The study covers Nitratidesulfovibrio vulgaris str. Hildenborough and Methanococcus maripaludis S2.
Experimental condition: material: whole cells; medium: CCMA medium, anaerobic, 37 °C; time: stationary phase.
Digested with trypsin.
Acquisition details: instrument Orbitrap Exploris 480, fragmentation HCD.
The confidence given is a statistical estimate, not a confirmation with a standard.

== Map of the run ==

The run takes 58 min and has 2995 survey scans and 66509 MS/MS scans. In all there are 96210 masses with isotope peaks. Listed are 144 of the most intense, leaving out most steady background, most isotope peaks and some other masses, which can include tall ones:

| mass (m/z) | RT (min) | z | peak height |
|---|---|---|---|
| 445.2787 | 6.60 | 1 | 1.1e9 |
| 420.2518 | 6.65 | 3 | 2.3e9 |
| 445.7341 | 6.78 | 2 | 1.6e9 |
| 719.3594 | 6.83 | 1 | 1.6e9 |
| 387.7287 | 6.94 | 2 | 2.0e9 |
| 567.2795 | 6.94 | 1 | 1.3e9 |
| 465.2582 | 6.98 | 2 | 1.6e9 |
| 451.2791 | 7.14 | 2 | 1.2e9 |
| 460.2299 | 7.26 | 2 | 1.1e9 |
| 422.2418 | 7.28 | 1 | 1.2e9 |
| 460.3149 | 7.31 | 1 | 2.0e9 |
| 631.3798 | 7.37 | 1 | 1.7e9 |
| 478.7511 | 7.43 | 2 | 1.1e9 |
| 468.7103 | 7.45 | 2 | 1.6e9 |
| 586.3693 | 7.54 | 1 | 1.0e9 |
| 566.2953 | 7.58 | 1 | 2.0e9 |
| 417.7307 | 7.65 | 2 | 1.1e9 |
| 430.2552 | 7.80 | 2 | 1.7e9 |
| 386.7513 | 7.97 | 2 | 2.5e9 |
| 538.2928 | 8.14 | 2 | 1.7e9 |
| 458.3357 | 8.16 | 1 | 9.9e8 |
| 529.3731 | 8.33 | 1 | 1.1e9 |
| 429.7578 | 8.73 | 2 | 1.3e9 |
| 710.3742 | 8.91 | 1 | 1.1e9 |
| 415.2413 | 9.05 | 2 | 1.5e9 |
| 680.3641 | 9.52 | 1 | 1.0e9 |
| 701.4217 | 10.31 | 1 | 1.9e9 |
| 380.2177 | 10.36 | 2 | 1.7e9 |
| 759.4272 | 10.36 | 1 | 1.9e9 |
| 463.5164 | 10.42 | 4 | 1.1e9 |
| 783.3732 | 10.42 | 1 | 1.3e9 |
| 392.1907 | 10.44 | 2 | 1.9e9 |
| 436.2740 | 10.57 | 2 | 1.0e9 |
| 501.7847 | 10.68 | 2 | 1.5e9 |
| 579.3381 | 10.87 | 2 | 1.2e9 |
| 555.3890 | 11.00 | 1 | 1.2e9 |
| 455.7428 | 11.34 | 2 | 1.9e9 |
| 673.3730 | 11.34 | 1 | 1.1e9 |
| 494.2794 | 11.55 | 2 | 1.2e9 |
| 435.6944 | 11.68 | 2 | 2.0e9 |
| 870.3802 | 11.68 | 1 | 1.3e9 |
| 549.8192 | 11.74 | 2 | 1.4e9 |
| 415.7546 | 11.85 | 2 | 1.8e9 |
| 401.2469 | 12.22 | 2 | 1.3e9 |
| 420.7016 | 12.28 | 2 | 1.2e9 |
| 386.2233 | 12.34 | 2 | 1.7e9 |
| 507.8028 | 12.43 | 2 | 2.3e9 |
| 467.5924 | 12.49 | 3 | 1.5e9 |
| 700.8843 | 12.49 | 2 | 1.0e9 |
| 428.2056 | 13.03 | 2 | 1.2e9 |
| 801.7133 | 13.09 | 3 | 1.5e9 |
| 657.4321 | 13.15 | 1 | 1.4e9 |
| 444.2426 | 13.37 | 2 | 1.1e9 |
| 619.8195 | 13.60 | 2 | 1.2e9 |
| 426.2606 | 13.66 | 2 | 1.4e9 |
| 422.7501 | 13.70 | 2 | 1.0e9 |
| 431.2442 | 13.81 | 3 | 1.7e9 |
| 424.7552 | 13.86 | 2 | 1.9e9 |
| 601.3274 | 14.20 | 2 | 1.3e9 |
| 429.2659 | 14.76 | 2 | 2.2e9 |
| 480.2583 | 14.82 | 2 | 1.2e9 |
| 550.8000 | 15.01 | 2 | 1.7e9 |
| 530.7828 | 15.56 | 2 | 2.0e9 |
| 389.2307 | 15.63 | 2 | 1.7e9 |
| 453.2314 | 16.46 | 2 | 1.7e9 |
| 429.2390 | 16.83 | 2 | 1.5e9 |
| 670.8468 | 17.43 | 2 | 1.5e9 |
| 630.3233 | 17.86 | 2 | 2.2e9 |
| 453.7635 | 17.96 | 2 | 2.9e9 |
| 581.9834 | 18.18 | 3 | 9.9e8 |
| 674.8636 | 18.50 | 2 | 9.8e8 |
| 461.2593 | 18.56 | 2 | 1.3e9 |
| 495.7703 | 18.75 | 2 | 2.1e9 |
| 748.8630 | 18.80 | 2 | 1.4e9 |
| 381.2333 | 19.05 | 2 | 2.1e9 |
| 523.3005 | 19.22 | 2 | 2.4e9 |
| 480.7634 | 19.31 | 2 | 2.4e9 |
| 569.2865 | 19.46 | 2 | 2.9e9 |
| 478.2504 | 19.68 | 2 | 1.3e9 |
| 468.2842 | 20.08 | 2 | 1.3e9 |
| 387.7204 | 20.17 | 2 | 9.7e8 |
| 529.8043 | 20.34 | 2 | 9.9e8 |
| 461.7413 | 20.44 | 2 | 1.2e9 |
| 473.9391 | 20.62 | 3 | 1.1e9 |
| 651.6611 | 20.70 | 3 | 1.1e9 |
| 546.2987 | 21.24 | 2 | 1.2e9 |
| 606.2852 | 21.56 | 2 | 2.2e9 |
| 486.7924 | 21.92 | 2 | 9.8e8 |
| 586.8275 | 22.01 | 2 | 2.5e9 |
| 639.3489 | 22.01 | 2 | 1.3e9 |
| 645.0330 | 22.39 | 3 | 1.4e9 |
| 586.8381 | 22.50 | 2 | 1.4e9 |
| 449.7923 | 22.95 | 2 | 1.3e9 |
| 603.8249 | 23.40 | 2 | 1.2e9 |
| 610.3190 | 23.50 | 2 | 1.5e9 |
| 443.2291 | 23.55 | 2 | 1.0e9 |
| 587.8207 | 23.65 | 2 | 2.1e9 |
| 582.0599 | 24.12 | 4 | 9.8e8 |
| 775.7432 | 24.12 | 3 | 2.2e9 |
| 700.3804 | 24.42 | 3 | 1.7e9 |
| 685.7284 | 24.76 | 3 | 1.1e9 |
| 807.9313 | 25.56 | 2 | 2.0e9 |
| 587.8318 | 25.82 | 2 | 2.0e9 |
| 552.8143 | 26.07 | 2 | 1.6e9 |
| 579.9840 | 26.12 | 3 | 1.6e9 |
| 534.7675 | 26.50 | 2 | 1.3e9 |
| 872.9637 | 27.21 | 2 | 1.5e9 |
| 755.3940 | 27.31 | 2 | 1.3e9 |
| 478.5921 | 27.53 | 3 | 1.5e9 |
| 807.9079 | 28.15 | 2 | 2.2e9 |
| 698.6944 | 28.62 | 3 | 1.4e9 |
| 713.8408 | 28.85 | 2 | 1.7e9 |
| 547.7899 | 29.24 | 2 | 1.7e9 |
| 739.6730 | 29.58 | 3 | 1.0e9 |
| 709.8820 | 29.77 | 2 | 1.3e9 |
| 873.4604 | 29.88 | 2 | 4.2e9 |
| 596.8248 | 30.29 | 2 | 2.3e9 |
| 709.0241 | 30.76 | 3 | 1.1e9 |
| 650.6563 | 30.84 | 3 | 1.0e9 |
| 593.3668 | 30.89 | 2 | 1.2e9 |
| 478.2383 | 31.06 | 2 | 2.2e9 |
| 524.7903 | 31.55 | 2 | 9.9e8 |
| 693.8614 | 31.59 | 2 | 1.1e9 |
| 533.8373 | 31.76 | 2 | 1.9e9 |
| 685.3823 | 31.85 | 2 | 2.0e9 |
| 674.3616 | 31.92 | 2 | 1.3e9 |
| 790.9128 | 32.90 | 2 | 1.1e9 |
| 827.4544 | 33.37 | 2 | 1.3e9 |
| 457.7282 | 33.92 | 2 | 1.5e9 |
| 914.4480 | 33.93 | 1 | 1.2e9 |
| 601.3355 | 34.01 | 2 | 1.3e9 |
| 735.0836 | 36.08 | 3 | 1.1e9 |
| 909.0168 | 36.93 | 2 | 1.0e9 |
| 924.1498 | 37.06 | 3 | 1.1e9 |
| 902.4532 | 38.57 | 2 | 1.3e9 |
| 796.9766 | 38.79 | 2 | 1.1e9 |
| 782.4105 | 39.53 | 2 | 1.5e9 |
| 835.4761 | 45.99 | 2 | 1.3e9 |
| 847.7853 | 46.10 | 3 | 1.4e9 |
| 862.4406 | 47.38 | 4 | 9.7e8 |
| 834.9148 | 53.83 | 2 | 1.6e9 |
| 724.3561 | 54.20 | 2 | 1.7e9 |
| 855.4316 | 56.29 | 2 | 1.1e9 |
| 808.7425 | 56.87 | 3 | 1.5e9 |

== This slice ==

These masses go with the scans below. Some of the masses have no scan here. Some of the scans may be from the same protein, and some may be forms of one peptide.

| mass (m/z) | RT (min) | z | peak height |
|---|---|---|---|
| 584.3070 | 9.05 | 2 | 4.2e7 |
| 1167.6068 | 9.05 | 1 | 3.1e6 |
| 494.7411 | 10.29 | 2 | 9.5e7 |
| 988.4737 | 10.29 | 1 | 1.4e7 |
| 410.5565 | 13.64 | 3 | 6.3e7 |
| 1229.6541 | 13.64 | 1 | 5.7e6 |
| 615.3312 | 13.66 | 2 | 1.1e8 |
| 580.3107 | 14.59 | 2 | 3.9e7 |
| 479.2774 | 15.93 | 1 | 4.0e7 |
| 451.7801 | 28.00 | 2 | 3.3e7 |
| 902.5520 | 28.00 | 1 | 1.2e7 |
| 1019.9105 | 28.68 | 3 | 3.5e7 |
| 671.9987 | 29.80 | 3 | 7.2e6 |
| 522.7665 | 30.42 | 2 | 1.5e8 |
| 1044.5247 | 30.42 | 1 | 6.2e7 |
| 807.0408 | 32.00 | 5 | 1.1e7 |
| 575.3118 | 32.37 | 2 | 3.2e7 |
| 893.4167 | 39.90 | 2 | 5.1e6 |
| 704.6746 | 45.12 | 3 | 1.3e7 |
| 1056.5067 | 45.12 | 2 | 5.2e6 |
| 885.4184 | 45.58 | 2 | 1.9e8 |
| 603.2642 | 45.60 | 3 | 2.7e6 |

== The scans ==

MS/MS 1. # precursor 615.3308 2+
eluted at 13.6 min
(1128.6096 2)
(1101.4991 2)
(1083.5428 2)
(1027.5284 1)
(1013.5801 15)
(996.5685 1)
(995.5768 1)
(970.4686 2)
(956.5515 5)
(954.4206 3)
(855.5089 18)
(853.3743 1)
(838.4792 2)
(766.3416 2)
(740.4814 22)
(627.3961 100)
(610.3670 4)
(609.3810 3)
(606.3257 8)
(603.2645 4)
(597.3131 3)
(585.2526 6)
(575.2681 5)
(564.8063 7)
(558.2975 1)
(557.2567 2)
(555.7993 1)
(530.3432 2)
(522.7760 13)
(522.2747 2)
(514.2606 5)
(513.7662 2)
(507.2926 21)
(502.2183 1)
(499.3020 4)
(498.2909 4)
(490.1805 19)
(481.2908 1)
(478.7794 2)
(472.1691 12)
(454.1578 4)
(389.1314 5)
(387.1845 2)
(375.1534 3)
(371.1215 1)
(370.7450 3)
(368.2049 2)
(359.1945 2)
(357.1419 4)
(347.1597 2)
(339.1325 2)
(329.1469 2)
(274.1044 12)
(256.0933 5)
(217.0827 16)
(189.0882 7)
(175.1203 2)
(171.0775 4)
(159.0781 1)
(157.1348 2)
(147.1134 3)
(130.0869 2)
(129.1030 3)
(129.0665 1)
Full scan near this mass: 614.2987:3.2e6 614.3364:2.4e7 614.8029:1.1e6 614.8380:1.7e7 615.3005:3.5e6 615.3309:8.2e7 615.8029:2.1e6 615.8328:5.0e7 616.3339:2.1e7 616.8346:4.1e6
Candidate peptides:
- TDGTDIPNRLK (prob. 99%)
Marked peaks:
129.1030  y1-H2O
130.0869  y1-NH3
147.1134  y1
159.0781  GT internal
189.0882  a2
217.0827  b2
256.0933  b3-H2O
274.1044  b3
347.1597  a4
357.1419  b4-H2O
368.2049  PNR internal
370.7450  y6²⁺
375.1534  b4
389.1314  DGTD internal
472.1691  b5-H2O
478.7794  y8²⁺
481.2908  IPNR internal
490.1805  b5
498.2909  y9-H2O²⁺
507.2926  y9²⁺
530.3432  y4
555.7993  y10-H2O²⁺
564.8063  y10²⁺
575.2681  a6
585.2526  b6-H2O
603.2645  b6
606.3257  p-H2O²⁺
610.3670  y5-NH3
627.3961  y5
740.4814  y6
838.4792  y7-NH3
855.5089  y7
956.5515  y8
970.4686  b9
995.5768  y9-H2O
1013.5801  y9
1083.5428  b10
1128.6096  y10

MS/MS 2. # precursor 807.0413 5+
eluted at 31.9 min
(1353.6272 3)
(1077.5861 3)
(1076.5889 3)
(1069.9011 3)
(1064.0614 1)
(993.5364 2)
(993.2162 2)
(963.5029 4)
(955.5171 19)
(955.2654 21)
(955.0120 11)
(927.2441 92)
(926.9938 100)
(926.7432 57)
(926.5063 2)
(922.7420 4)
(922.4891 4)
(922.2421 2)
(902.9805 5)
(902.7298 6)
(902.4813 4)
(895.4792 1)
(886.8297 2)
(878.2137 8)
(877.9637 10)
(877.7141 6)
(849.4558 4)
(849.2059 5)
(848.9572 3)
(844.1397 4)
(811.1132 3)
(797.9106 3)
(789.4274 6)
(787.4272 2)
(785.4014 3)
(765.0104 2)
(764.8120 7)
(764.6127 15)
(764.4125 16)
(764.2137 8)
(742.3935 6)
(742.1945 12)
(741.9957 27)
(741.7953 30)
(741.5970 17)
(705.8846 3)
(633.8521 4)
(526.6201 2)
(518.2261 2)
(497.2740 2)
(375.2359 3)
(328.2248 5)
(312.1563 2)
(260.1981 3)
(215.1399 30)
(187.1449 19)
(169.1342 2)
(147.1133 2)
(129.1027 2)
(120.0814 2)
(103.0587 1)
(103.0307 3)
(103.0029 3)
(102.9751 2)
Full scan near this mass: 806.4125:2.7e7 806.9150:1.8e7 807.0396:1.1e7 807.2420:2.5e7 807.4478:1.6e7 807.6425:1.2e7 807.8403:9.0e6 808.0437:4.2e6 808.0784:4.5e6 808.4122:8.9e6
Candidate peptides:
- TLLPVDGKTEGFDKVAGDRLEIVPVDNPLAARPGDTVR (prob. 90%)
Marked peaks:
120.0814  immonium F
187.1449  a2
215.1399  b2
328.2248  b3
375.2359  y3
526.6201  y15³⁺
633.8521  y12²⁺
741.5970  y35⁵⁺
741.7953  y35⁵⁺ M+1
741.9957  y35⁵⁺ M+2
742.1945  y35⁵⁺ M+3
742.3935  b14-H2O²⁺
764.2137  y36⁵⁺
764.4125  y36⁵⁺ M+1
764.6127  y36⁵⁺ M+2
764.8120  y36⁵⁺ M+3
787.4272  y22³⁺
789.4274  y15²⁺
811.1132  y23³⁺
844.1397  y24³⁺
886.8297  y25³⁺
922.4891  b18²⁺
993.2162  y28³⁺
1069.9011  y30³⁺

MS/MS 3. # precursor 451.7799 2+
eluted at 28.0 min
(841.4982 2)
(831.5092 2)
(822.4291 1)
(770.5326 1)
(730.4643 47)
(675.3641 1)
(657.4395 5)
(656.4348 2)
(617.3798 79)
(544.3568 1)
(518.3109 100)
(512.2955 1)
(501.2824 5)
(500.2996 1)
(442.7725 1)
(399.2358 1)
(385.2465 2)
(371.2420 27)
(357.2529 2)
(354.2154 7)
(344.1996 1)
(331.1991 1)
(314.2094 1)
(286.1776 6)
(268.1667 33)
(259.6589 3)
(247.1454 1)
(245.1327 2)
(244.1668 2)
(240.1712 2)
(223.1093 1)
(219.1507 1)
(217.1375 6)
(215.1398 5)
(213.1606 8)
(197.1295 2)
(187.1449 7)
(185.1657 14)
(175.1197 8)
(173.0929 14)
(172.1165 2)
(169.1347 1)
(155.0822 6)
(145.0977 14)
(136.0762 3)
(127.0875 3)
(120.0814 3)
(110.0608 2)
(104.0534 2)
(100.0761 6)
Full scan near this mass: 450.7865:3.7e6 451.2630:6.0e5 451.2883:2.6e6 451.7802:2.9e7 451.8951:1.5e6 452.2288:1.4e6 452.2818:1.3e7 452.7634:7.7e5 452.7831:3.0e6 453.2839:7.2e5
Candidate peptides:
- ATLVFPVR (prob. 99%)
Marked peaks:
120.0814  immonium F
145.0977  a2
155.0822  b2-H2O
169.1347  PV-CO internal
173.0929  b2
175.1197  y1
185.1657  LV-CO internal
187.1449  TL-CO internal
197.1295  PV internal
213.1606  LV internal
215.1398  TL internal
219.1507  VF-CO internal
247.1454  VF internal
259.6589  y4²⁺
268.1667  b3-H2O
286.1776  b3
314.2094  TLV internal
344.1996  VFP internal
354.2154  y3-NH3
357.2529  a4
371.2420  y3
385.2465  b4
442.7725  p-H2O²⁺
500.2996  y4-H2O
501.2824  y4-NH3
518.3109  y4
617.3798  y5
730.4643  y6
831.5092  y7

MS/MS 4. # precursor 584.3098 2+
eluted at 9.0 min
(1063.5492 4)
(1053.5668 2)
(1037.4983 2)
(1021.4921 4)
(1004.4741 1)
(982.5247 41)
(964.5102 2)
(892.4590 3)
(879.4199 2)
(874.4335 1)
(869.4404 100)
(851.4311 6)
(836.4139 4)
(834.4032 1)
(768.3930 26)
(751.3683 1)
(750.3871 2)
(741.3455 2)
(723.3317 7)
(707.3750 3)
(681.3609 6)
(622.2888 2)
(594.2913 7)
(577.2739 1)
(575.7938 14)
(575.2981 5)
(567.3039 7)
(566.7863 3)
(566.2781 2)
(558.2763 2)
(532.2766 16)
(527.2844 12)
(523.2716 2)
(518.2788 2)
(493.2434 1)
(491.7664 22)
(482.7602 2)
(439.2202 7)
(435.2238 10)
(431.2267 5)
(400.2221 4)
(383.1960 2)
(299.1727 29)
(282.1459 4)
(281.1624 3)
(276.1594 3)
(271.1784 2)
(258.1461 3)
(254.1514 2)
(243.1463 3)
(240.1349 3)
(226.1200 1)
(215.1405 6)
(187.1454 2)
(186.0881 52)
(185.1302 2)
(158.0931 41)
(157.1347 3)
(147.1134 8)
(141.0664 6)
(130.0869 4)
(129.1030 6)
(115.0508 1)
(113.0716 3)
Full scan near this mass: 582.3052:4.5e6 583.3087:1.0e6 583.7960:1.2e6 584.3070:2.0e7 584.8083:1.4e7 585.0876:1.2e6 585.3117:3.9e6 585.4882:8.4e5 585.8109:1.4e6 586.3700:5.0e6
Candidate peptides:
- NAITSNKYEK (prob. 99%)
Marked peaks:
129.1030  y1-H2O
130.0869  y1-NH3
147.1134  y1
157.1347  AI-CO internal
158.0931  a2
185.1302  AI internal
186.0881  b2
187.1454  IT-CO internal
215.1405  IT internal
243.1463  NK internal
258.1461  y2-H2O
271.1784  a3
276.1594  y2
281.1624  b3-H2O
282.1459  b3-NH3
299.1727  b3
383.1960  b4-NH3
400.2221  b4
431.2267  TSNK internal
435.2238  y7²⁺
439.2202  y3
482.7602  y8-H2O²⁺
491.7664  y8²⁺
493.2434  SNKY internal
518.2788  y9-H2O²⁺
527.2844  y9²⁺
575.2981  p-H2O²⁺
575.7938  p-NH3²⁺
681.3609  y5
750.3871  y6-H2O
751.3683  y6-NH3
768.3930  y6
851.4311  y7-H2O
869.4404  y7
892.4590  b8
964.5102  y8-H2O
982.5247  y8
1004.4741  b9-NH3
1021.4921  b9
1053.5668  y9

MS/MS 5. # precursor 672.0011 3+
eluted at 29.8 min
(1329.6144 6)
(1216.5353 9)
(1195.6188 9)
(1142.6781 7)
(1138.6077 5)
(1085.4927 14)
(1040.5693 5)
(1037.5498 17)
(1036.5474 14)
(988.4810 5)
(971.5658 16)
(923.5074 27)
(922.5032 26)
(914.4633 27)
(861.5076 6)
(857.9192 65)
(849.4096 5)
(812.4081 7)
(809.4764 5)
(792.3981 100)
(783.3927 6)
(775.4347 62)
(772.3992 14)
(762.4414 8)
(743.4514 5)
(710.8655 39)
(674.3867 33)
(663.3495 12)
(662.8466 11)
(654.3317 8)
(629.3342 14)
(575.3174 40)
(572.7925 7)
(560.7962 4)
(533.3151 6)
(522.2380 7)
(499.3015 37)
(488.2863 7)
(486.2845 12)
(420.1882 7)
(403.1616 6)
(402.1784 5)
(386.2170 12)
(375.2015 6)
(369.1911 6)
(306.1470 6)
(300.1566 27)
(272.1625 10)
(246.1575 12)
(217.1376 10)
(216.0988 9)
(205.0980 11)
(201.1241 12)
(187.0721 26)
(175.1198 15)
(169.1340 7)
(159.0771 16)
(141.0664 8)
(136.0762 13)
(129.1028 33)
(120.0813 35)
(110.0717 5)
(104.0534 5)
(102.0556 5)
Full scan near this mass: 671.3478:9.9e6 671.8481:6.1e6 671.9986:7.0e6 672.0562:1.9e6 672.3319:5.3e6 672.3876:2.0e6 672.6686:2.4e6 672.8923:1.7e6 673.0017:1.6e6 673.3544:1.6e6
Candidate peptides:
- GELMYYLRTDGTDIPNR (prob. 99%)
Marked peaks:
102.0556  immonium E
104.0534  immonium M
136.0762  immonium Y
159.0771  a2
175.1198  y1
187.0721  b2
272.1625  a3
300.1566  b3
369.1911  y3-NH3
386.2170  y3
499.3015  y4
572.7925  y10²⁺
629.3342  y11²⁺
710.8655  y12²⁺
772.3992  y7
783.3927  y13-H2O²⁺
792.3981  y13²⁺
849.4096  y14-NH3²⁺
857.9192  y14²⁺
914.4633  y15²⁺
988.4810  y9
Probably co-isolated: FGTNFTVSIEAR, charge 2, m/z 671.35; its peaks: b2 205.0980, y2 246.1575, b3 306.1470, y3 375.2015, b4 420.1882, y4 488.2863, y5 575.3174, y6 674.3867, y7 775.4347, y8 922.5032, y9 1036.5474

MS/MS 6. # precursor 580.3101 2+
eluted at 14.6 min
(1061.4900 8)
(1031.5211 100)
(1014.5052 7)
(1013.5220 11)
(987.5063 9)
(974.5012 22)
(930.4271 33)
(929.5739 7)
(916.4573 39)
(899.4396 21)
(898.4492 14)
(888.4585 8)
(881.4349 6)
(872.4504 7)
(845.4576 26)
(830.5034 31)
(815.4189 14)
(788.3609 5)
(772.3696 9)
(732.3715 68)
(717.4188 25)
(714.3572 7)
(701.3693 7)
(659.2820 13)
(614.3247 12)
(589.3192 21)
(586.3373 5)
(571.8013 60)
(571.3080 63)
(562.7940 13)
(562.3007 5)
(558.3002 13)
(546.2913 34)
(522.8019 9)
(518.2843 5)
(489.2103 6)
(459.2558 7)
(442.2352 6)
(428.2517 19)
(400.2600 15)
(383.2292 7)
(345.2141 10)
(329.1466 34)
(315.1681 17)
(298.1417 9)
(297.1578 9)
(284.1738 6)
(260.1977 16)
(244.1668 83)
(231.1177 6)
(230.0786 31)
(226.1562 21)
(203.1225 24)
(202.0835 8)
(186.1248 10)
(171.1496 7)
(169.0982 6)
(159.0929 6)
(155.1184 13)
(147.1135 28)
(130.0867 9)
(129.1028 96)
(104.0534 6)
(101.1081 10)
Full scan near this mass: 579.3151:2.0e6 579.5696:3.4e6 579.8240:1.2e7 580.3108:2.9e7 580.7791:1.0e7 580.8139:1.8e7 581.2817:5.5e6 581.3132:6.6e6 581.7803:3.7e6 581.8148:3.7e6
Candidate peptides:
- KGEIWSNTPK (prob. 99%)
Marked peaks:
101.1081  a1
129.1028  y1-H2O
130.0867  y1-NH3
147.1135  y1
159.0929  immonium W
169.0982  b2-NH3
186.1248  b2
202.0835  SN internal
226.1562  y2-H2O
244.1668  y2
297.1578  b3-H2O
298.1417  b3-NH3
315.1681  b3
345.2141  y3
400.2600  a4
428.2517  b4
442.2352  y4-NH3
459.2558  y4
489.2103  WSNT internal
546.2913  y5
571.3080  p-H2O²⁺
571.8013  p-NH3²⁺
701.3693  b6
714.3572  y6-H2O
732.3715  y6
845.4576  y7
888.4585  a8
898.4492  b8-H2O
899.4396  b8-NH3
916.4573  b8
974.5012  y8
1014.5052  y9-NH3
1031.5211  y9

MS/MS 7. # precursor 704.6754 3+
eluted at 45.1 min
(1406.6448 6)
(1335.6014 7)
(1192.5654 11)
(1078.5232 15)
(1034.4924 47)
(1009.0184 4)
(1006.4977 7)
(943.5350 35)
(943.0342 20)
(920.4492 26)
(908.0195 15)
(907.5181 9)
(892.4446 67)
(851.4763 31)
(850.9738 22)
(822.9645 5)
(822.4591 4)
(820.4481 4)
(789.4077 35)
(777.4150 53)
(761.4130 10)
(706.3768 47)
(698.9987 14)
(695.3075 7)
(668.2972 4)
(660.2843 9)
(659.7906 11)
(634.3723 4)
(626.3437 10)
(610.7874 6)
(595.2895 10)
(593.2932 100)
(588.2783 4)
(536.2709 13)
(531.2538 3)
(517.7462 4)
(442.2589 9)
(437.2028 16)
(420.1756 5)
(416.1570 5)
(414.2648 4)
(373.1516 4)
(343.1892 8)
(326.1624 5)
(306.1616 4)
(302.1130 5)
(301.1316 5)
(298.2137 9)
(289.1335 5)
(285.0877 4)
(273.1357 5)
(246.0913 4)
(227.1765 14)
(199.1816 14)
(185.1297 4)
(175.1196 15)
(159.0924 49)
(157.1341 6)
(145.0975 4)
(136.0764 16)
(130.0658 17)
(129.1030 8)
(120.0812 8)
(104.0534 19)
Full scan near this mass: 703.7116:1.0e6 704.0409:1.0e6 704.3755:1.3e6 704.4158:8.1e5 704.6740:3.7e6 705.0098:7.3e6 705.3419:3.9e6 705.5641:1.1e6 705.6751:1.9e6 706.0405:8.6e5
Candidate peptides:
- WRVPSYMNWDALGVMMR (prob. 99%)
Marked peaks:
104.0534  immonium M
136.0764  immonium Y
157.1341  AL-CO internal
159.0924  immonium W
175.1196  y1
185.1297  AL internal
246.0913  MN internal
273.1357  NW-CO internal
289.1335  y2-NH3
301.1316  NW internal
302.1130  WD internal
306.1616  y2
326.1624  b2-NH3
343.1892  b2
373.1516  WDA internal
414.2648  a3
416.1570  NWD internal
420.1756  y3-NH3
437.2028  y3
442.2589  b3
517.7462  b8²⁺
531.2538  y9-NH3²⁺
536.2709  y4
588.2783  y10-NH3²⁺
593.2932  y5
610.7874  b9²⁺
626.3437  b5
659.7906  b10-NH3²⁺
668.2972  b10²⁺
695.3075  b11-NH3²⁺
698.9987  p-NH3³⁺
706.3768  y6
761.4130  a6
777.4150  y7
789.4077  b6
892.4446  y8
920.4492  b7
1006.4977  a8
1034.4924  b8
1078.5232  y9
1192.5654  y10
1335.6014  b10
1406.6448  b11

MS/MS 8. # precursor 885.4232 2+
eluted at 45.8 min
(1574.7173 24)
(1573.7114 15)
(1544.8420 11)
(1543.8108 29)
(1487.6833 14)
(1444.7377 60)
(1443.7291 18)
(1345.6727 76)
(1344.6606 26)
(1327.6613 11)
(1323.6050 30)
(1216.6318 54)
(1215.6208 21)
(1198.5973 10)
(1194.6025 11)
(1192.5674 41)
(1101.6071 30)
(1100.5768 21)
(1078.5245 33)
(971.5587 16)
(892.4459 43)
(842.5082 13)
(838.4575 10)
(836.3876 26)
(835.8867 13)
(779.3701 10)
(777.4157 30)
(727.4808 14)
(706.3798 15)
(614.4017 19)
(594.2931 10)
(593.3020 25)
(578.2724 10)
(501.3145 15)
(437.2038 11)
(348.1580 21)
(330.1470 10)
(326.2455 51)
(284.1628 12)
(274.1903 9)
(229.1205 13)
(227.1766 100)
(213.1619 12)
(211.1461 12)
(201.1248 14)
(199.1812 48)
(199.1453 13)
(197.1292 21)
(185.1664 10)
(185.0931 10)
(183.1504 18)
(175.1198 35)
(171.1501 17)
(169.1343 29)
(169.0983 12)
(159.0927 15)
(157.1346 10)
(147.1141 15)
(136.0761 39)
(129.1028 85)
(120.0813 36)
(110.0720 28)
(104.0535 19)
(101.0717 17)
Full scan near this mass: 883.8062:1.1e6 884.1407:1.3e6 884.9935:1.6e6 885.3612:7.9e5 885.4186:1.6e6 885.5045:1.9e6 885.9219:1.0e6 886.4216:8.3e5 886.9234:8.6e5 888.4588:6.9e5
Relative to scan 7, this peptide measures about 342.17 Da lighter. Recurring here: that scan's y1, y3, y5, y6, y7, y8, y9 and y10. Moved by the same mass: scan 7's b5 to 284.1628 (b3 here), b7 to 578.2724 (b5 here).
Candidate peptides:
- VPSYMNWDALGVMMR (prob. 99%)
Marked peaks:
104.0535  immonium M
136.0761  immonium Y
159.0927  immonium W
169.1343  a2
175.1198  y1
197.1292  b2
284.1628  b3
330.1470  PSY-H2O internal
348.1580  PSY internal
437.2038  y3
578.2724  b5
593.3020  y5
706.3798  y6
777.4157  y7
835.8867  y14²⁺
836.3876  y14²⁺ M+1
892.4459  y8
1078.5245  y9
1192.5674  y10
1323.6050  y11
1573.7114  y13
1574.7173  y13 M+1
Probably co-isolated: ILVVEDEEDILNLVR, charge 2, m/z 884.99; its peaks: b2 227.1766, y2 274.1903, b3 326.2455, y4 501.3145, y5 614.4017, y8 971.5587

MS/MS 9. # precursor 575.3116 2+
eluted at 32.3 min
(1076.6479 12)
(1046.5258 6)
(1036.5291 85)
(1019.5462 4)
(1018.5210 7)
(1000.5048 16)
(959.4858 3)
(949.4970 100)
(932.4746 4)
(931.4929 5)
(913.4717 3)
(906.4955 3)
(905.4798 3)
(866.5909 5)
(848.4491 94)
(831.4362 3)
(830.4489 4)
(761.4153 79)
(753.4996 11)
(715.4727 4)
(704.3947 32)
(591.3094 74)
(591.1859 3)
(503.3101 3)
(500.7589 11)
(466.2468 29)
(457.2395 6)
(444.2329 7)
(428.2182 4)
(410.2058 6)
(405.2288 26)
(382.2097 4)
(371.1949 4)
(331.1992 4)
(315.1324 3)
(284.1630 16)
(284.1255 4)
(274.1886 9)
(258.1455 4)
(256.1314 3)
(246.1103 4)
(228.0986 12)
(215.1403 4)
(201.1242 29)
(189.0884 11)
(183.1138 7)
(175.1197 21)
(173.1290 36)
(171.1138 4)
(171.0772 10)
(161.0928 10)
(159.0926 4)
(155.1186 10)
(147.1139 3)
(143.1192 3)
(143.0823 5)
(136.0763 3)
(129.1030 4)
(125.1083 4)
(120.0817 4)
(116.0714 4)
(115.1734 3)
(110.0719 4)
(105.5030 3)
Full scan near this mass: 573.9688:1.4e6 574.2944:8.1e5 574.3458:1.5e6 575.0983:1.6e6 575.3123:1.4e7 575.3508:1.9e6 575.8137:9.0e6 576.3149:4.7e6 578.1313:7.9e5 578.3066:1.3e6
Candidate peptides:
- LSTSGLWMVR (prob. 99%)
Marked peaks:
143.1192  GL-CO internal
159.0926  immonium W
161.0928  ST-CO internal
171.0772  ST-H2O internal
171.1138  GL internal
173.1290  a2
175.1197  y1
183.1138  b2-H2O
189.0884  ST internal
201.1242  b2
228.0986  TSG-H2O internal
246.1103  TSG internal
258.1455  SGL internal
274.1886  y2
284.1630  b3-H2O
371.1949  b4-H2O
405.2288  y3
428.2182  b5-H2O
466.2468  y8-H2O²⁺
591.3094  y4
704.3947  y5
761.4153  y6
848.4491  y7
931.4929  y8-H2O
932.4746  y8-NH3
949.4970  y8
1018.5210  y9-H2O
1036.5291  y9

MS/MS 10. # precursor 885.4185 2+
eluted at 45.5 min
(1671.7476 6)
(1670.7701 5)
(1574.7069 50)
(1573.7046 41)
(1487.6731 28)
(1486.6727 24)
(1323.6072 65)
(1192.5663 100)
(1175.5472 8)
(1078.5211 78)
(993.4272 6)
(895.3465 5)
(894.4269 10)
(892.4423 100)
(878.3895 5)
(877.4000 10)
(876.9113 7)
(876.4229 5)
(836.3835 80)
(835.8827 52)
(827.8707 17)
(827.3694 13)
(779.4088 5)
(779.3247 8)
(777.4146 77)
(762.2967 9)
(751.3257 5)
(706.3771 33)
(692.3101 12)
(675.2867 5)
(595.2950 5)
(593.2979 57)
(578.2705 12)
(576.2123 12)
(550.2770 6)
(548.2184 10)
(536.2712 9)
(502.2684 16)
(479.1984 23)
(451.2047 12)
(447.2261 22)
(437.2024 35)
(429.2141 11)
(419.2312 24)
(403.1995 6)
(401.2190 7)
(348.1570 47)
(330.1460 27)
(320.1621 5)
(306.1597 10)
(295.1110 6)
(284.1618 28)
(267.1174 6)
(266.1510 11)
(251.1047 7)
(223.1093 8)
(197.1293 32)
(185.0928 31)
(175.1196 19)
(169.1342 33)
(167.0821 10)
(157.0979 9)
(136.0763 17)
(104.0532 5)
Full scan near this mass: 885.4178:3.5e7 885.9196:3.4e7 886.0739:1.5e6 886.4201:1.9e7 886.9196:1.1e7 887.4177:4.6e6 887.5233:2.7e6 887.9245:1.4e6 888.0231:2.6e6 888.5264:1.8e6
Same precursor as scan 8 and at about the same time. Recurring here: that scan's y6, y7, y8, y9, y10, y11, y13 and y14²⁺.
Candidate peptides:
- VPSYMNWDALGVMMR (prob. 99%)
Marked peaks:
104.0532  immonium M
136.0763  immonium Y
157.0979  GV internal
167.0821  PS-H2O internal
169.1342  a2
175.1196  y1
185.0928  PS internal
197.1293  b2
223.1093  SY-CO internal
251.1047  SY internal
266.1510  b3-H2O
267.1174  YM-CO internal
284.1618  b3
295.1110  YM internal
306.1597  y2
330.1460  PSY-H2O internal
348.1570  PSY internal
419.2312  a4
429.2141  b4-H2O
437.2024  y3
447.2261  b4
479.1984  PSYM internal
536.2712  y4
578.2705  b5
593.2979  y5
675.2867  b6-NH3
692.3101  b6
706.3771  y6
777.4146  y7
779.3247  PSYMNW internal
827.3694  y14-NH3²⁺
827.8707  y14-NH3²⁺ M+1
835.8827  y14²⁺
836.3835  y14²⁺ M+1
876.9113  p-NH3²⁺
878.3895  b7
892.4423  y8
993.4272  b8
1078.5211  y9
1175.5472  y10-NH3
1192.5663  y10
1323.6072  y11
1486.6727  y12
1487.6731  y12 M+1
1573.7046  y13
1574.7069  y13 M+1
1670.7701  y14

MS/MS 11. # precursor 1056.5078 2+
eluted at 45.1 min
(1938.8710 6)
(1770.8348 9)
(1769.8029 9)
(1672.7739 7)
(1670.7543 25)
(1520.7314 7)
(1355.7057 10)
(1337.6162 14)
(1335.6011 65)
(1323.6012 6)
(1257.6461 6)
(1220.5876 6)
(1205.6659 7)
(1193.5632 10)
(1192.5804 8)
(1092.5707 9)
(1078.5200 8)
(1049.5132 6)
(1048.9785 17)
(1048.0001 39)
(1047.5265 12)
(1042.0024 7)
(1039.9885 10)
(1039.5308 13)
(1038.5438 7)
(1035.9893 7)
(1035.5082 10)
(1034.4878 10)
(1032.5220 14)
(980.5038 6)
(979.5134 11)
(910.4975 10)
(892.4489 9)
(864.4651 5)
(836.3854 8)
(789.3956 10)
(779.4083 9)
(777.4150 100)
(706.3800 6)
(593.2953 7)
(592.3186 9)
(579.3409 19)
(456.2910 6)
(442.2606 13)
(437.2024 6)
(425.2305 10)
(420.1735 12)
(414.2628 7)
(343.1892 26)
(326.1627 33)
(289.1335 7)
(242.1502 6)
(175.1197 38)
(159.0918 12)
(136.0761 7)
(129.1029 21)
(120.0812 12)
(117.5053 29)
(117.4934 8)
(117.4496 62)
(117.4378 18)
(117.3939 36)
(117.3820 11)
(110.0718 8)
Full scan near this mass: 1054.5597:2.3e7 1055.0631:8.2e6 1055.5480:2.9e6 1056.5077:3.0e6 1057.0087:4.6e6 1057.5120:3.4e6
Same neutral mass as scan 7, at another charge and at about the same time. Shared peaks include scan 7's y1, y3, y5, y6, y7, y8, y9 and y10.
Candidate peptides:
- WRVPSYMNWDALGVMMR (prob. 99%)
Marked peaks:
136.0761  immonium Y
159.0918  immonium W
175.1197  y1
242.1502  ALG internal
289.1335  y2-NH3
326.1627  b2-NH3
343.1892  b2
414.2628  a3
420.1735  y3-NH3
425.2305  b3-NH3
437.2024  y3
442.2606  b3
593.2953  y5
706.3800  y6
777.4150  y7
789.3956  b6
892.4489  y8
1034.4878  b8
1048.0001  p-NH3²⁺
1078.5200  y9
1192.5804  y10
1220.5876  b9
1323.6012  y11
1335.6011  b10
1670.7543  y14
1769.8029  y15

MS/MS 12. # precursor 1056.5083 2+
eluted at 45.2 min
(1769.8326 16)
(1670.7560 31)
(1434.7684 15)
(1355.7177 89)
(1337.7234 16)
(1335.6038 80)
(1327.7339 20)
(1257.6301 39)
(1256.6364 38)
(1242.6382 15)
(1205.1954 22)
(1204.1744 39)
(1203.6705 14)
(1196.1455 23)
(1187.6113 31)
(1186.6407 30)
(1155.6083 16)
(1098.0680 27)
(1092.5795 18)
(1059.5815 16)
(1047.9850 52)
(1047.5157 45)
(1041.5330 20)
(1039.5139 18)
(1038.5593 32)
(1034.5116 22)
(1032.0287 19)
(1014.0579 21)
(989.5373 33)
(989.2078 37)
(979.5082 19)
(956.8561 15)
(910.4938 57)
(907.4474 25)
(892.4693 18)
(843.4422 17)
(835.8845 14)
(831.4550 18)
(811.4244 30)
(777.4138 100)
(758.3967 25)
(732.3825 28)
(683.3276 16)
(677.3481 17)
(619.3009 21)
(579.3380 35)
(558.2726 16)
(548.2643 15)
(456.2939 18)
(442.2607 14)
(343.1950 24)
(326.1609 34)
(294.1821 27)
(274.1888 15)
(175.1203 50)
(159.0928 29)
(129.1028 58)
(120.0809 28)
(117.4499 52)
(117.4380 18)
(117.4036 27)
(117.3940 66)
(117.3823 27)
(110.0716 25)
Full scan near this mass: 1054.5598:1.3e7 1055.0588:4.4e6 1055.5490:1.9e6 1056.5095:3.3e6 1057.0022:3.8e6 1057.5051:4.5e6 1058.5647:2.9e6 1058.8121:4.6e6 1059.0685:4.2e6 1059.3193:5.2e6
Same precursor as scan 11 and at about the same time. Recurring here: that scan's b3, b10, y1, y7, y14 and y15.
Candidate peptides:
- WRVPSYMNWDALGVMMR (prob. 90%)
Marked peaks:
159.0928  immonium W
175.1203  y1
326.1609  b2-NH3
442.2607  b3
777.4138  y7
835.8845  y14²⁺
1335.6038  b10
1670.7560  y14
1769.8326  y15

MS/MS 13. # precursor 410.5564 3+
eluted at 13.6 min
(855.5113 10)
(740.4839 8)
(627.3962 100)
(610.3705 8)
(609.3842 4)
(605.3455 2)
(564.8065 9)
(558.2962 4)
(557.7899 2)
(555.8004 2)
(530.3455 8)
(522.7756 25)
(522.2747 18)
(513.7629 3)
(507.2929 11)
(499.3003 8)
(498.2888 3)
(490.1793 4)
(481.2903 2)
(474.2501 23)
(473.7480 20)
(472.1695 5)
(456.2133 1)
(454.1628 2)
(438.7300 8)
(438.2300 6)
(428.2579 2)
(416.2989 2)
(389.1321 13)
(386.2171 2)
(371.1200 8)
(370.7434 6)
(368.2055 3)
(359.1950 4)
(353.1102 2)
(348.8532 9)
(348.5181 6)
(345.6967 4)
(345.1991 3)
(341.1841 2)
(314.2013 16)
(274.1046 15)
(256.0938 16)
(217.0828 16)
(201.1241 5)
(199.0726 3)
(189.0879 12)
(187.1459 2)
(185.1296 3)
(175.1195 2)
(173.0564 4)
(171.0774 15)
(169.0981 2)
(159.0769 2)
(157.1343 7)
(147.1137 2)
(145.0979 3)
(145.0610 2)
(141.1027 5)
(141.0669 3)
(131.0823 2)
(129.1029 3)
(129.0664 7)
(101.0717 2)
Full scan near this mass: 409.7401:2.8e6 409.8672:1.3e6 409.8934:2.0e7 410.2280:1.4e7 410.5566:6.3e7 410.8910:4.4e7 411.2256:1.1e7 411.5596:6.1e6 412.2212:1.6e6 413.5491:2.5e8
The same neutral mass as scan 1, at another charge and at about the same time. The peaks in common include that scan's y1, y4, y5, y6, y6²⁺, y7, y9²⁺ and y10²⁺.
Candidate peptides:
- TDGTDIPNRLK (prob. 99%)
Marked peaks:
129.1029  y1-H2O
131.0823  GT-CO internal
141.0669  GT-H2O internal
145.0610  DG-CO internal
147.1137  y1
159.0769  GT internal
173.0564  DG internal
189.0879  a2
199.0726  b2-H2O
217.0828  b2
256.0938  b3-H2O
274.1046  b3
314.2013  y5²⁺
368.2055  PNR internal
370.7434  y6²⁺
389.1321  DGTD internal
416.2989  y3
428.2579  y7²⁺
472.1695  b5-H2O
481.2903  IPNR internal
490.1793  b5
498.2888  y9-H2O²⁺
507.2929  y9²⁺
530.3455  y4
555.8004  y10-H2O²⁺
564.8065  y10²⁺
610.3705  y5-NH3
627.3962  y5
740.4839  y6
855.5113  y7

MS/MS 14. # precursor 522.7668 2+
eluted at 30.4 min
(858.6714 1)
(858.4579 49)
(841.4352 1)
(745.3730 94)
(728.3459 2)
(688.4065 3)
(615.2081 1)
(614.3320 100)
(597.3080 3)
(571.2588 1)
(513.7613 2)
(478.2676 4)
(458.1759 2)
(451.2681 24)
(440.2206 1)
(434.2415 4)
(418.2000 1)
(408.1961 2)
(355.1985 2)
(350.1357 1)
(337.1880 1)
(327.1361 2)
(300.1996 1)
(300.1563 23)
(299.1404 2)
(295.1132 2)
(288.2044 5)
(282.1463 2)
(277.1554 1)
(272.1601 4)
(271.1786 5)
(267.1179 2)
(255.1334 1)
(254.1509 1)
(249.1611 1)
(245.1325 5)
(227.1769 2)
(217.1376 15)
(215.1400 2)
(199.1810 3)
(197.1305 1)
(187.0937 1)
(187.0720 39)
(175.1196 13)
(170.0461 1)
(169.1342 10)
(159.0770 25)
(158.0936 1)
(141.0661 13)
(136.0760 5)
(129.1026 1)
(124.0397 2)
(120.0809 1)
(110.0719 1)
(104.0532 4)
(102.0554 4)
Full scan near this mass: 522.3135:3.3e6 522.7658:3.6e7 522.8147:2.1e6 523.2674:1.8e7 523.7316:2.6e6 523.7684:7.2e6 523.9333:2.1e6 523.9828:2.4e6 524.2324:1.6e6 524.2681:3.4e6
Relative to scan 5, the neutral mass is about 969.46 Da lighter. Recurring here: scan 5's b2, b3 and y1.
Candidate peptides:
- GELMYYLR (prob. 99%)
Marked peaks:
102.0554  immonium E
104.0532  immonium M
136.0760  immonium Y
158.0936  y1-NH3
159.0770  a2
175.1196  y1
187.0720  b2
217.1376  LM-CO internal
245.1325  LM internal
249.1611  YL-CO internal
267.1179  MY-CO internal
271.1786  y2-NH3
272.1601  a3
277.1554  YL internal
282.1463  b3-H2O
288.2044  y2
295.1132  MY internal
299.1404  YY-CO internal
300.1563  b3
327.1361  YY internal
408.1961  LMY internal
434.2415  y3-NH3
440.2206  YYL internal
451.2681  y3
458.1759  MYY internal
513.7613  p-H2O²⁺
571.2588  LMYY internal
597.3080  y4-NH3
614.3320  y4
728.3459  y5-NH3
745.3730  y5
841.4352  y6-NH3
858.4579  y6

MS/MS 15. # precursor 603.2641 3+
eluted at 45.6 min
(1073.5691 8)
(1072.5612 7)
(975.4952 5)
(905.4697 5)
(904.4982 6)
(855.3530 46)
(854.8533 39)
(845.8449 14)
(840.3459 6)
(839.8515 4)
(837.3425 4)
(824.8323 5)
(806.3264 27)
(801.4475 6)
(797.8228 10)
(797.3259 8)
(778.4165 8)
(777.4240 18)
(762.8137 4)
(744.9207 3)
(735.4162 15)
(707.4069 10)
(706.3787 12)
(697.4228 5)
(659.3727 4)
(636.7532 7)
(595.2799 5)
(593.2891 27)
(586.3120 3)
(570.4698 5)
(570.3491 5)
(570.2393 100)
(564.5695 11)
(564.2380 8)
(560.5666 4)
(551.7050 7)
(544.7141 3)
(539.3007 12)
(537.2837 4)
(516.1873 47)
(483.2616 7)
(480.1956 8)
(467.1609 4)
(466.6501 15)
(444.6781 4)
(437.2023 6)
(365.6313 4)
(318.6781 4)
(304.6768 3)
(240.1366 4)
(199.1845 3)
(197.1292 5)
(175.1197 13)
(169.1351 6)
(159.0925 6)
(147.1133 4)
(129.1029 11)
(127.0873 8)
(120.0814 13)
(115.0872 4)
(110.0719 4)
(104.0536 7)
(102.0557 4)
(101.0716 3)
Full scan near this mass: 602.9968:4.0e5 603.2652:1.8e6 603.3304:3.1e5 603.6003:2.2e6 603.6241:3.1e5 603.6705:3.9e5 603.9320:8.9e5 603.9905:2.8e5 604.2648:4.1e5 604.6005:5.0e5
Against scan 8, this peptide measures about 37.94 Da heavier. The peaks in common include scan 8's b2, y1, y3, y5, y6 and y7. Moved by the same mass, divided by the ion's charge: scan 8's y14²⁺ to 854.8533.
Candidate peptides:
- VPSYMNWDALGVMMR + a calcium ion in place of two protons (+37.947 Da) (site open) (prob. 90%)
Marked peaks:
104.0536  immonium M
159.0925  immonium W
169.1351  a2
175.1197  y1
197.1292  b2
437.2023  y3
570.2393  y14³⁺
593.2891  y5
706.3787  y6
762.8137  y12²⁺
777.4240  y7
797.3259  y13-H2O²⁺
797.8228  y13-NH3²⁺
806.3264  y13²⁺
845.8449  y14-H2O²⁺
854.8533  y14²⁺
855.3530  y14²⁺ M+1

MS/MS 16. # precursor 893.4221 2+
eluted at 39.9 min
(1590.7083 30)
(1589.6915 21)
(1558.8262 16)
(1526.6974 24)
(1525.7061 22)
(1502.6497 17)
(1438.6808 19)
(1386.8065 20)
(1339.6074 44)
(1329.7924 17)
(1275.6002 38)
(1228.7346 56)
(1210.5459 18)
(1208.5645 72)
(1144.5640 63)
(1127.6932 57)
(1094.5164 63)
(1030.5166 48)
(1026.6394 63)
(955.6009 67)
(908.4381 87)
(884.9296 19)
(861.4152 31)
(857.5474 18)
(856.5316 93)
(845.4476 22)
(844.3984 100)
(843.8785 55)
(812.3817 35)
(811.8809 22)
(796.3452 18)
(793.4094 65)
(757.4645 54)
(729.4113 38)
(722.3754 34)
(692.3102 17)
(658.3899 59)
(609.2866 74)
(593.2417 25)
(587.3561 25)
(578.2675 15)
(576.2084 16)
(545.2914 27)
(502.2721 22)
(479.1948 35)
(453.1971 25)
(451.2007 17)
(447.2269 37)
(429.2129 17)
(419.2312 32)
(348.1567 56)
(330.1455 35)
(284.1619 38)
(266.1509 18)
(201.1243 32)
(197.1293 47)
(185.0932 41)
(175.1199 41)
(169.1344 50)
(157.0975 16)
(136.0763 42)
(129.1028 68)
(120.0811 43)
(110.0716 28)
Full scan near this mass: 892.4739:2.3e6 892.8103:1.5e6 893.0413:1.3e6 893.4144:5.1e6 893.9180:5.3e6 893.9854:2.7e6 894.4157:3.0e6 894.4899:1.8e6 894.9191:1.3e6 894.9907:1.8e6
Candidate peptides:
- VPSYMNWDALGVMM(ox)R (prob. 50%)
- VPSYMNWDALGVM(ox)MR (prob. 40%)
The peaks do not settle the modification site.
Marked peaks under the best match:
136.0763  immonium Y
169.1344  a2
175.1199  y1
197.1293  b2
266.1509  b3-H2O
284.1619  b3
330.1455  PSY-H2O internal
348.1567  PSY internal
419.2312  a4
429.2129  b4-H2O
447.2269  b4
453.1971  y3
479.1948  PSYM internal
545.2914  y5-CH4SO
578.2675  b5
593.2417  PSYMN internal
609.2866  y5
692.3102  b6
722.3754  y6
729.4113  y7-CH4SO
793.4094  y7
811.8809  y14-CH4SO²⁺
812.3817  y14-CH4SO²⁺ M+1
843.8785  y14²⁺
861.4152  p-CH4SO²⁺
908.4381  y8
1094.5164  y9
1144.5640  y10-CH4SO
1208.5645  y10
1275.6002  y11-CH4SO
1339.6074  y11
1525.7061  y13-CH4SO
1526.6974  y13-CH4SO M+1
1589.6915  y13
1590.7083  y13 M+1
Probably co-isolated: EVGDGTTTAVVVAGELLR, charge 2, m/z 893.98; its peaks: y5 587.3561, y6 658.3899, y7 757.4645, y8 856.5316, y9 955.6009, y10 1026.6394, b11 1030.5166, y12 1228.7346, y14 1386.8065

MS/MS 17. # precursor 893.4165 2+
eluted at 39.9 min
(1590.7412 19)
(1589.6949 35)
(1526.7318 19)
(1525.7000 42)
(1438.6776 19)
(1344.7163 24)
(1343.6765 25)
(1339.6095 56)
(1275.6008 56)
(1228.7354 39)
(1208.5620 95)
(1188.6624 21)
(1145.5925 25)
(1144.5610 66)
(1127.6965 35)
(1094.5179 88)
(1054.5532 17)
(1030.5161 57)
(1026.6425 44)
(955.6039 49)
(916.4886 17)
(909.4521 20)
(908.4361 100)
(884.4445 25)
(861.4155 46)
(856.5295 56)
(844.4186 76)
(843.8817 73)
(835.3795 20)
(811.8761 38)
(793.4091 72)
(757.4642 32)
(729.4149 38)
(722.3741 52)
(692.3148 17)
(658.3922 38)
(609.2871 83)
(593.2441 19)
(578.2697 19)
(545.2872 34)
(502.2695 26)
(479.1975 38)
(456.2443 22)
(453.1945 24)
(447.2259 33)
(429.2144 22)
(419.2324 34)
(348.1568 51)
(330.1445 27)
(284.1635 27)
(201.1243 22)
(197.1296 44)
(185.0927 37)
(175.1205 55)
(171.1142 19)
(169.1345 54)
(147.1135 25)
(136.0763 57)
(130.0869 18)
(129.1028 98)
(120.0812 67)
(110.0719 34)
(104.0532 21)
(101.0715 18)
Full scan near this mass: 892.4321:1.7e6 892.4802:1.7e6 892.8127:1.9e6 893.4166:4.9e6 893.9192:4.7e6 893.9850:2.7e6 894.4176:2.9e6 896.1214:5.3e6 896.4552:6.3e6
Against scan 8, this peptide measures about 15.99 Da heavier. The peaks in common include scan 8's b2, b3, b5 and y1. Shifted by that mass: scan 8's y3 to 453.1945, y5 to 609.2871, y6 to 722.3741, y7 to 793.4091, y8 to 908.4361.
Candidate peptides:
- VPSYMNWDALGVMM(ox)R (prob. 55%)
- VPSYMNWDALGVM(ox)MR (prob. 45%)
The peaks do not settle the modification site.
Marked peaks under the best match:
104.0532  immonium M
136.0763  immonium Y
169.1345  a2
175.1205  y1
197.1296  b2
284.1635  b3
330.1445  PSY-H2O internal
348.1568  PSY internal
419.2324  a4
429.2144  b4-H2O
447.2259  b4
453.1945  y3
479.1975  PSYM internal
545.2872  y5-CH4SO
578.2697  b5
593.2441  PSYMN internal
609.2871  y5
692.3148  b6
722.3741  y6
729.4149  y7-CH4SO
793.4091  y7
811.8761  y14-CH4SO²⁺
843.8817  y14²⁺
861.4155  p-CH4SO²⁺
908.4361  y8
1094.5179  y9
1144.5610  y10-CH4SO
1208.5620  y10
1275.6008  y11-CH4SO
1339.6095  y11
1438.6776  y12-CH4SO
1525.7000  y13-CH4SO
1589.6949  y13
Probably co-isolated: EVGDGTTTAVVVAGELLR, charge 2, m/z 893.98; its peaks: y6 658.3922, y7 757.4642, y8 856.5295, y9 955.6039, y10 1026.6425, b11 1030.5161, y12 1228.7354

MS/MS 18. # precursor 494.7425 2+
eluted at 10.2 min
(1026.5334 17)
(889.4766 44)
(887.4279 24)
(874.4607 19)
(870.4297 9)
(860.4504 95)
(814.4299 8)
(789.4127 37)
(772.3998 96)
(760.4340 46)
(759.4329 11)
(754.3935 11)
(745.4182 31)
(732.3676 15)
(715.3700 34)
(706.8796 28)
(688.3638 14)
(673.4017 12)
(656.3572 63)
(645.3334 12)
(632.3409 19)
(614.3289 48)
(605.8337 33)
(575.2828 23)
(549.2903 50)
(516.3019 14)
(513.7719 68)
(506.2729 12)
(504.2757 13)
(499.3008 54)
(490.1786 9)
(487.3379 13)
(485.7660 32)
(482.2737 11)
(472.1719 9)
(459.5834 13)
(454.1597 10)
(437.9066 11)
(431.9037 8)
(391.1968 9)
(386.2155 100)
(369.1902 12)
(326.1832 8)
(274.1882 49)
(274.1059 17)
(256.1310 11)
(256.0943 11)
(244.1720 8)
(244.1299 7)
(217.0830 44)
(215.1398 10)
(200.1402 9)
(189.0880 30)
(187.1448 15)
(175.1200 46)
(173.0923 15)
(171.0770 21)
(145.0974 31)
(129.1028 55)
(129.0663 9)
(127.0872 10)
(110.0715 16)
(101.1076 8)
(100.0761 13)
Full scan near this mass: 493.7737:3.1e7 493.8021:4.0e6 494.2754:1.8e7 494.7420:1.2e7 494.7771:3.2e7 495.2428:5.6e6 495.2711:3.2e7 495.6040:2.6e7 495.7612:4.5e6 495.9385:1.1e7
Relative to scan 1, the neutral mass is about 241.18 Da lighter. Recurring here: that scan's b2, b3 and b5. Shifted by that mass: that scan's y5 to 386.2155 (y3 here), y6 to 499.3008 (y4 here), y7 to 614.3289 (y5 here), y8 to 715.3700 (y6 here), y9 to 772.3998 (y7 here).
Candidate peptides:
- TDGTDIPNR (prob. 99%)
Marked peaks:
175.1200  y1
189.0880  a2
217.0830  b2
256.0943  b3-H2O
274.1059  b3
369.1902  y3-NH3
386.2155  y3
472.1719  b5-H2O
482.2737  y4-NH3
490.1786  b5
499.3008  y4
614.3289  y5
715.3700  y6
754.3935  y7-H2O
772.3998  y7
887.4279  y8
Probably co-isolated: ATTLAHESGEALKR, charge 3, m/z 495.27; its peaks: b2 173.0923, y4 487.3379, y6 673.4017, y7 760.4340, y8 889.4766, y9 1026.5334

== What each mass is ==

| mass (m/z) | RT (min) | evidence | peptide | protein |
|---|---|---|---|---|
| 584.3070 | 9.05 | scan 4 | NAITSNKYEK | Conserved domain protein (Q72DI0) |
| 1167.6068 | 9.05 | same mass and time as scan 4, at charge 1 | NAITSNKYEK | Conserved domain protein (Q72DI0) |
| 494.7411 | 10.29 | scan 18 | TDGTDIPNR | Carbon monoxide-induced hydrogenase CooH, putative (Q729Q8) |
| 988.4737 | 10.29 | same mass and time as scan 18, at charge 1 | TDGTDIPNR | Carbon monoxide-induced hydrogenase CooH, putative (Q729Q8) |
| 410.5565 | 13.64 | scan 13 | TDGTDIPNRLK | Carbon monoxide-induced hydrogenase CooH, putative (Q729Q8) |
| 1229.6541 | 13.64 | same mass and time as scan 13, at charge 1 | TDGTDIPNRLK | Carbon monoxide-induced hydrogenase CooH, putative (Q729Q8) |
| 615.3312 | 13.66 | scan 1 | TDGTDIPNRLK | Carbon monoxide-induced hydrogenase CooH, putative (Q729Q8) |
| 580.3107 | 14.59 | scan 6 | KGEIWSNTPK | Conserved domain protein (Q72DI0) |
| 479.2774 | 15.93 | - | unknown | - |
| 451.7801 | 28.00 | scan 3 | ATLVFPVR | Conserved domain protein (Q72DI0) |
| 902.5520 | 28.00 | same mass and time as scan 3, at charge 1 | ATLVFPVR | Conserved domain protein (Q72DI0) |
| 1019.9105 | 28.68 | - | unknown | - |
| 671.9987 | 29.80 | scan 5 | GELMYYLRTDGTDIPNR | Carbon monoxide-induced hydrogenase CooH, putative (Q729Q8) |
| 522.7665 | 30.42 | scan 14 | GELMYYLR | Carbon monoxide-induced hydrogenase CooH, putative (Q729Q8) |
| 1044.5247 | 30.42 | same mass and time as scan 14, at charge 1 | GELMYYLR | Carbon monoxide-induced hydrogenase CooH, putative (Q729Q8) |
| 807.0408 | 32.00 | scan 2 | TLLPVDGKTEGFDKVAGDRLEIVPVDNPLAARPGDTVR | Conserved domain protein (Q72DI0) |
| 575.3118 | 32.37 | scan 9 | LSTSGLWMVR | Conserved domain protein (Q72DI0) |
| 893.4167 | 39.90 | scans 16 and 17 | VPSYMNWDALGVMM(ox)R (site uncertain) | Carbon monoxide-induced hydrogenase CooH, putative (Q729Q8) |
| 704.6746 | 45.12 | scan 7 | WRVPSYMNWDALGVMMR | Carbon monoxide-induced hydrogenase CooH, putative (Q729Q8) |
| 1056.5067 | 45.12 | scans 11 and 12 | WRVPSYMNWDALGVMMR | Carbon monoxide-induced hydrogenase CooH, putative (Q729Q8) |
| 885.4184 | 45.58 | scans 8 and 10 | VPSYMNWDALGVMMR | Carbon monoxide-induced hydrogenase CooH, putative (Q729Q8) |
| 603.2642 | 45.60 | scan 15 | VPSYMNWDALGVMMR with a calcium ion in place of two protons (+37.947 Da) (unlocalised) | Carbon monoxide-induced hydrogenase CooH, putative (Q729Q8) |

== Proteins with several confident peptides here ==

- Scans 1, 5, 7, 8, 10, 11, 12, 13, 14, 15, 16, 17 and 18: 6 peptides of Carbon monoxide-induced hydrogenase CooH, putative (DVU_2291, Q729Q8, Nitratidesulfovibrio vulgaris). These scans cover residues 308-343 of its 366 residues.
- Scans 2, 3, 4, 6 and 9: 5 peptides of Conserved domain protein (DVU_0949, Q72DI0, Nitratidesulfovibrio vulgaris). These scans cover residues 102-111, 123-132, 136-173, 218-227 and 246-253 of its 253 residues.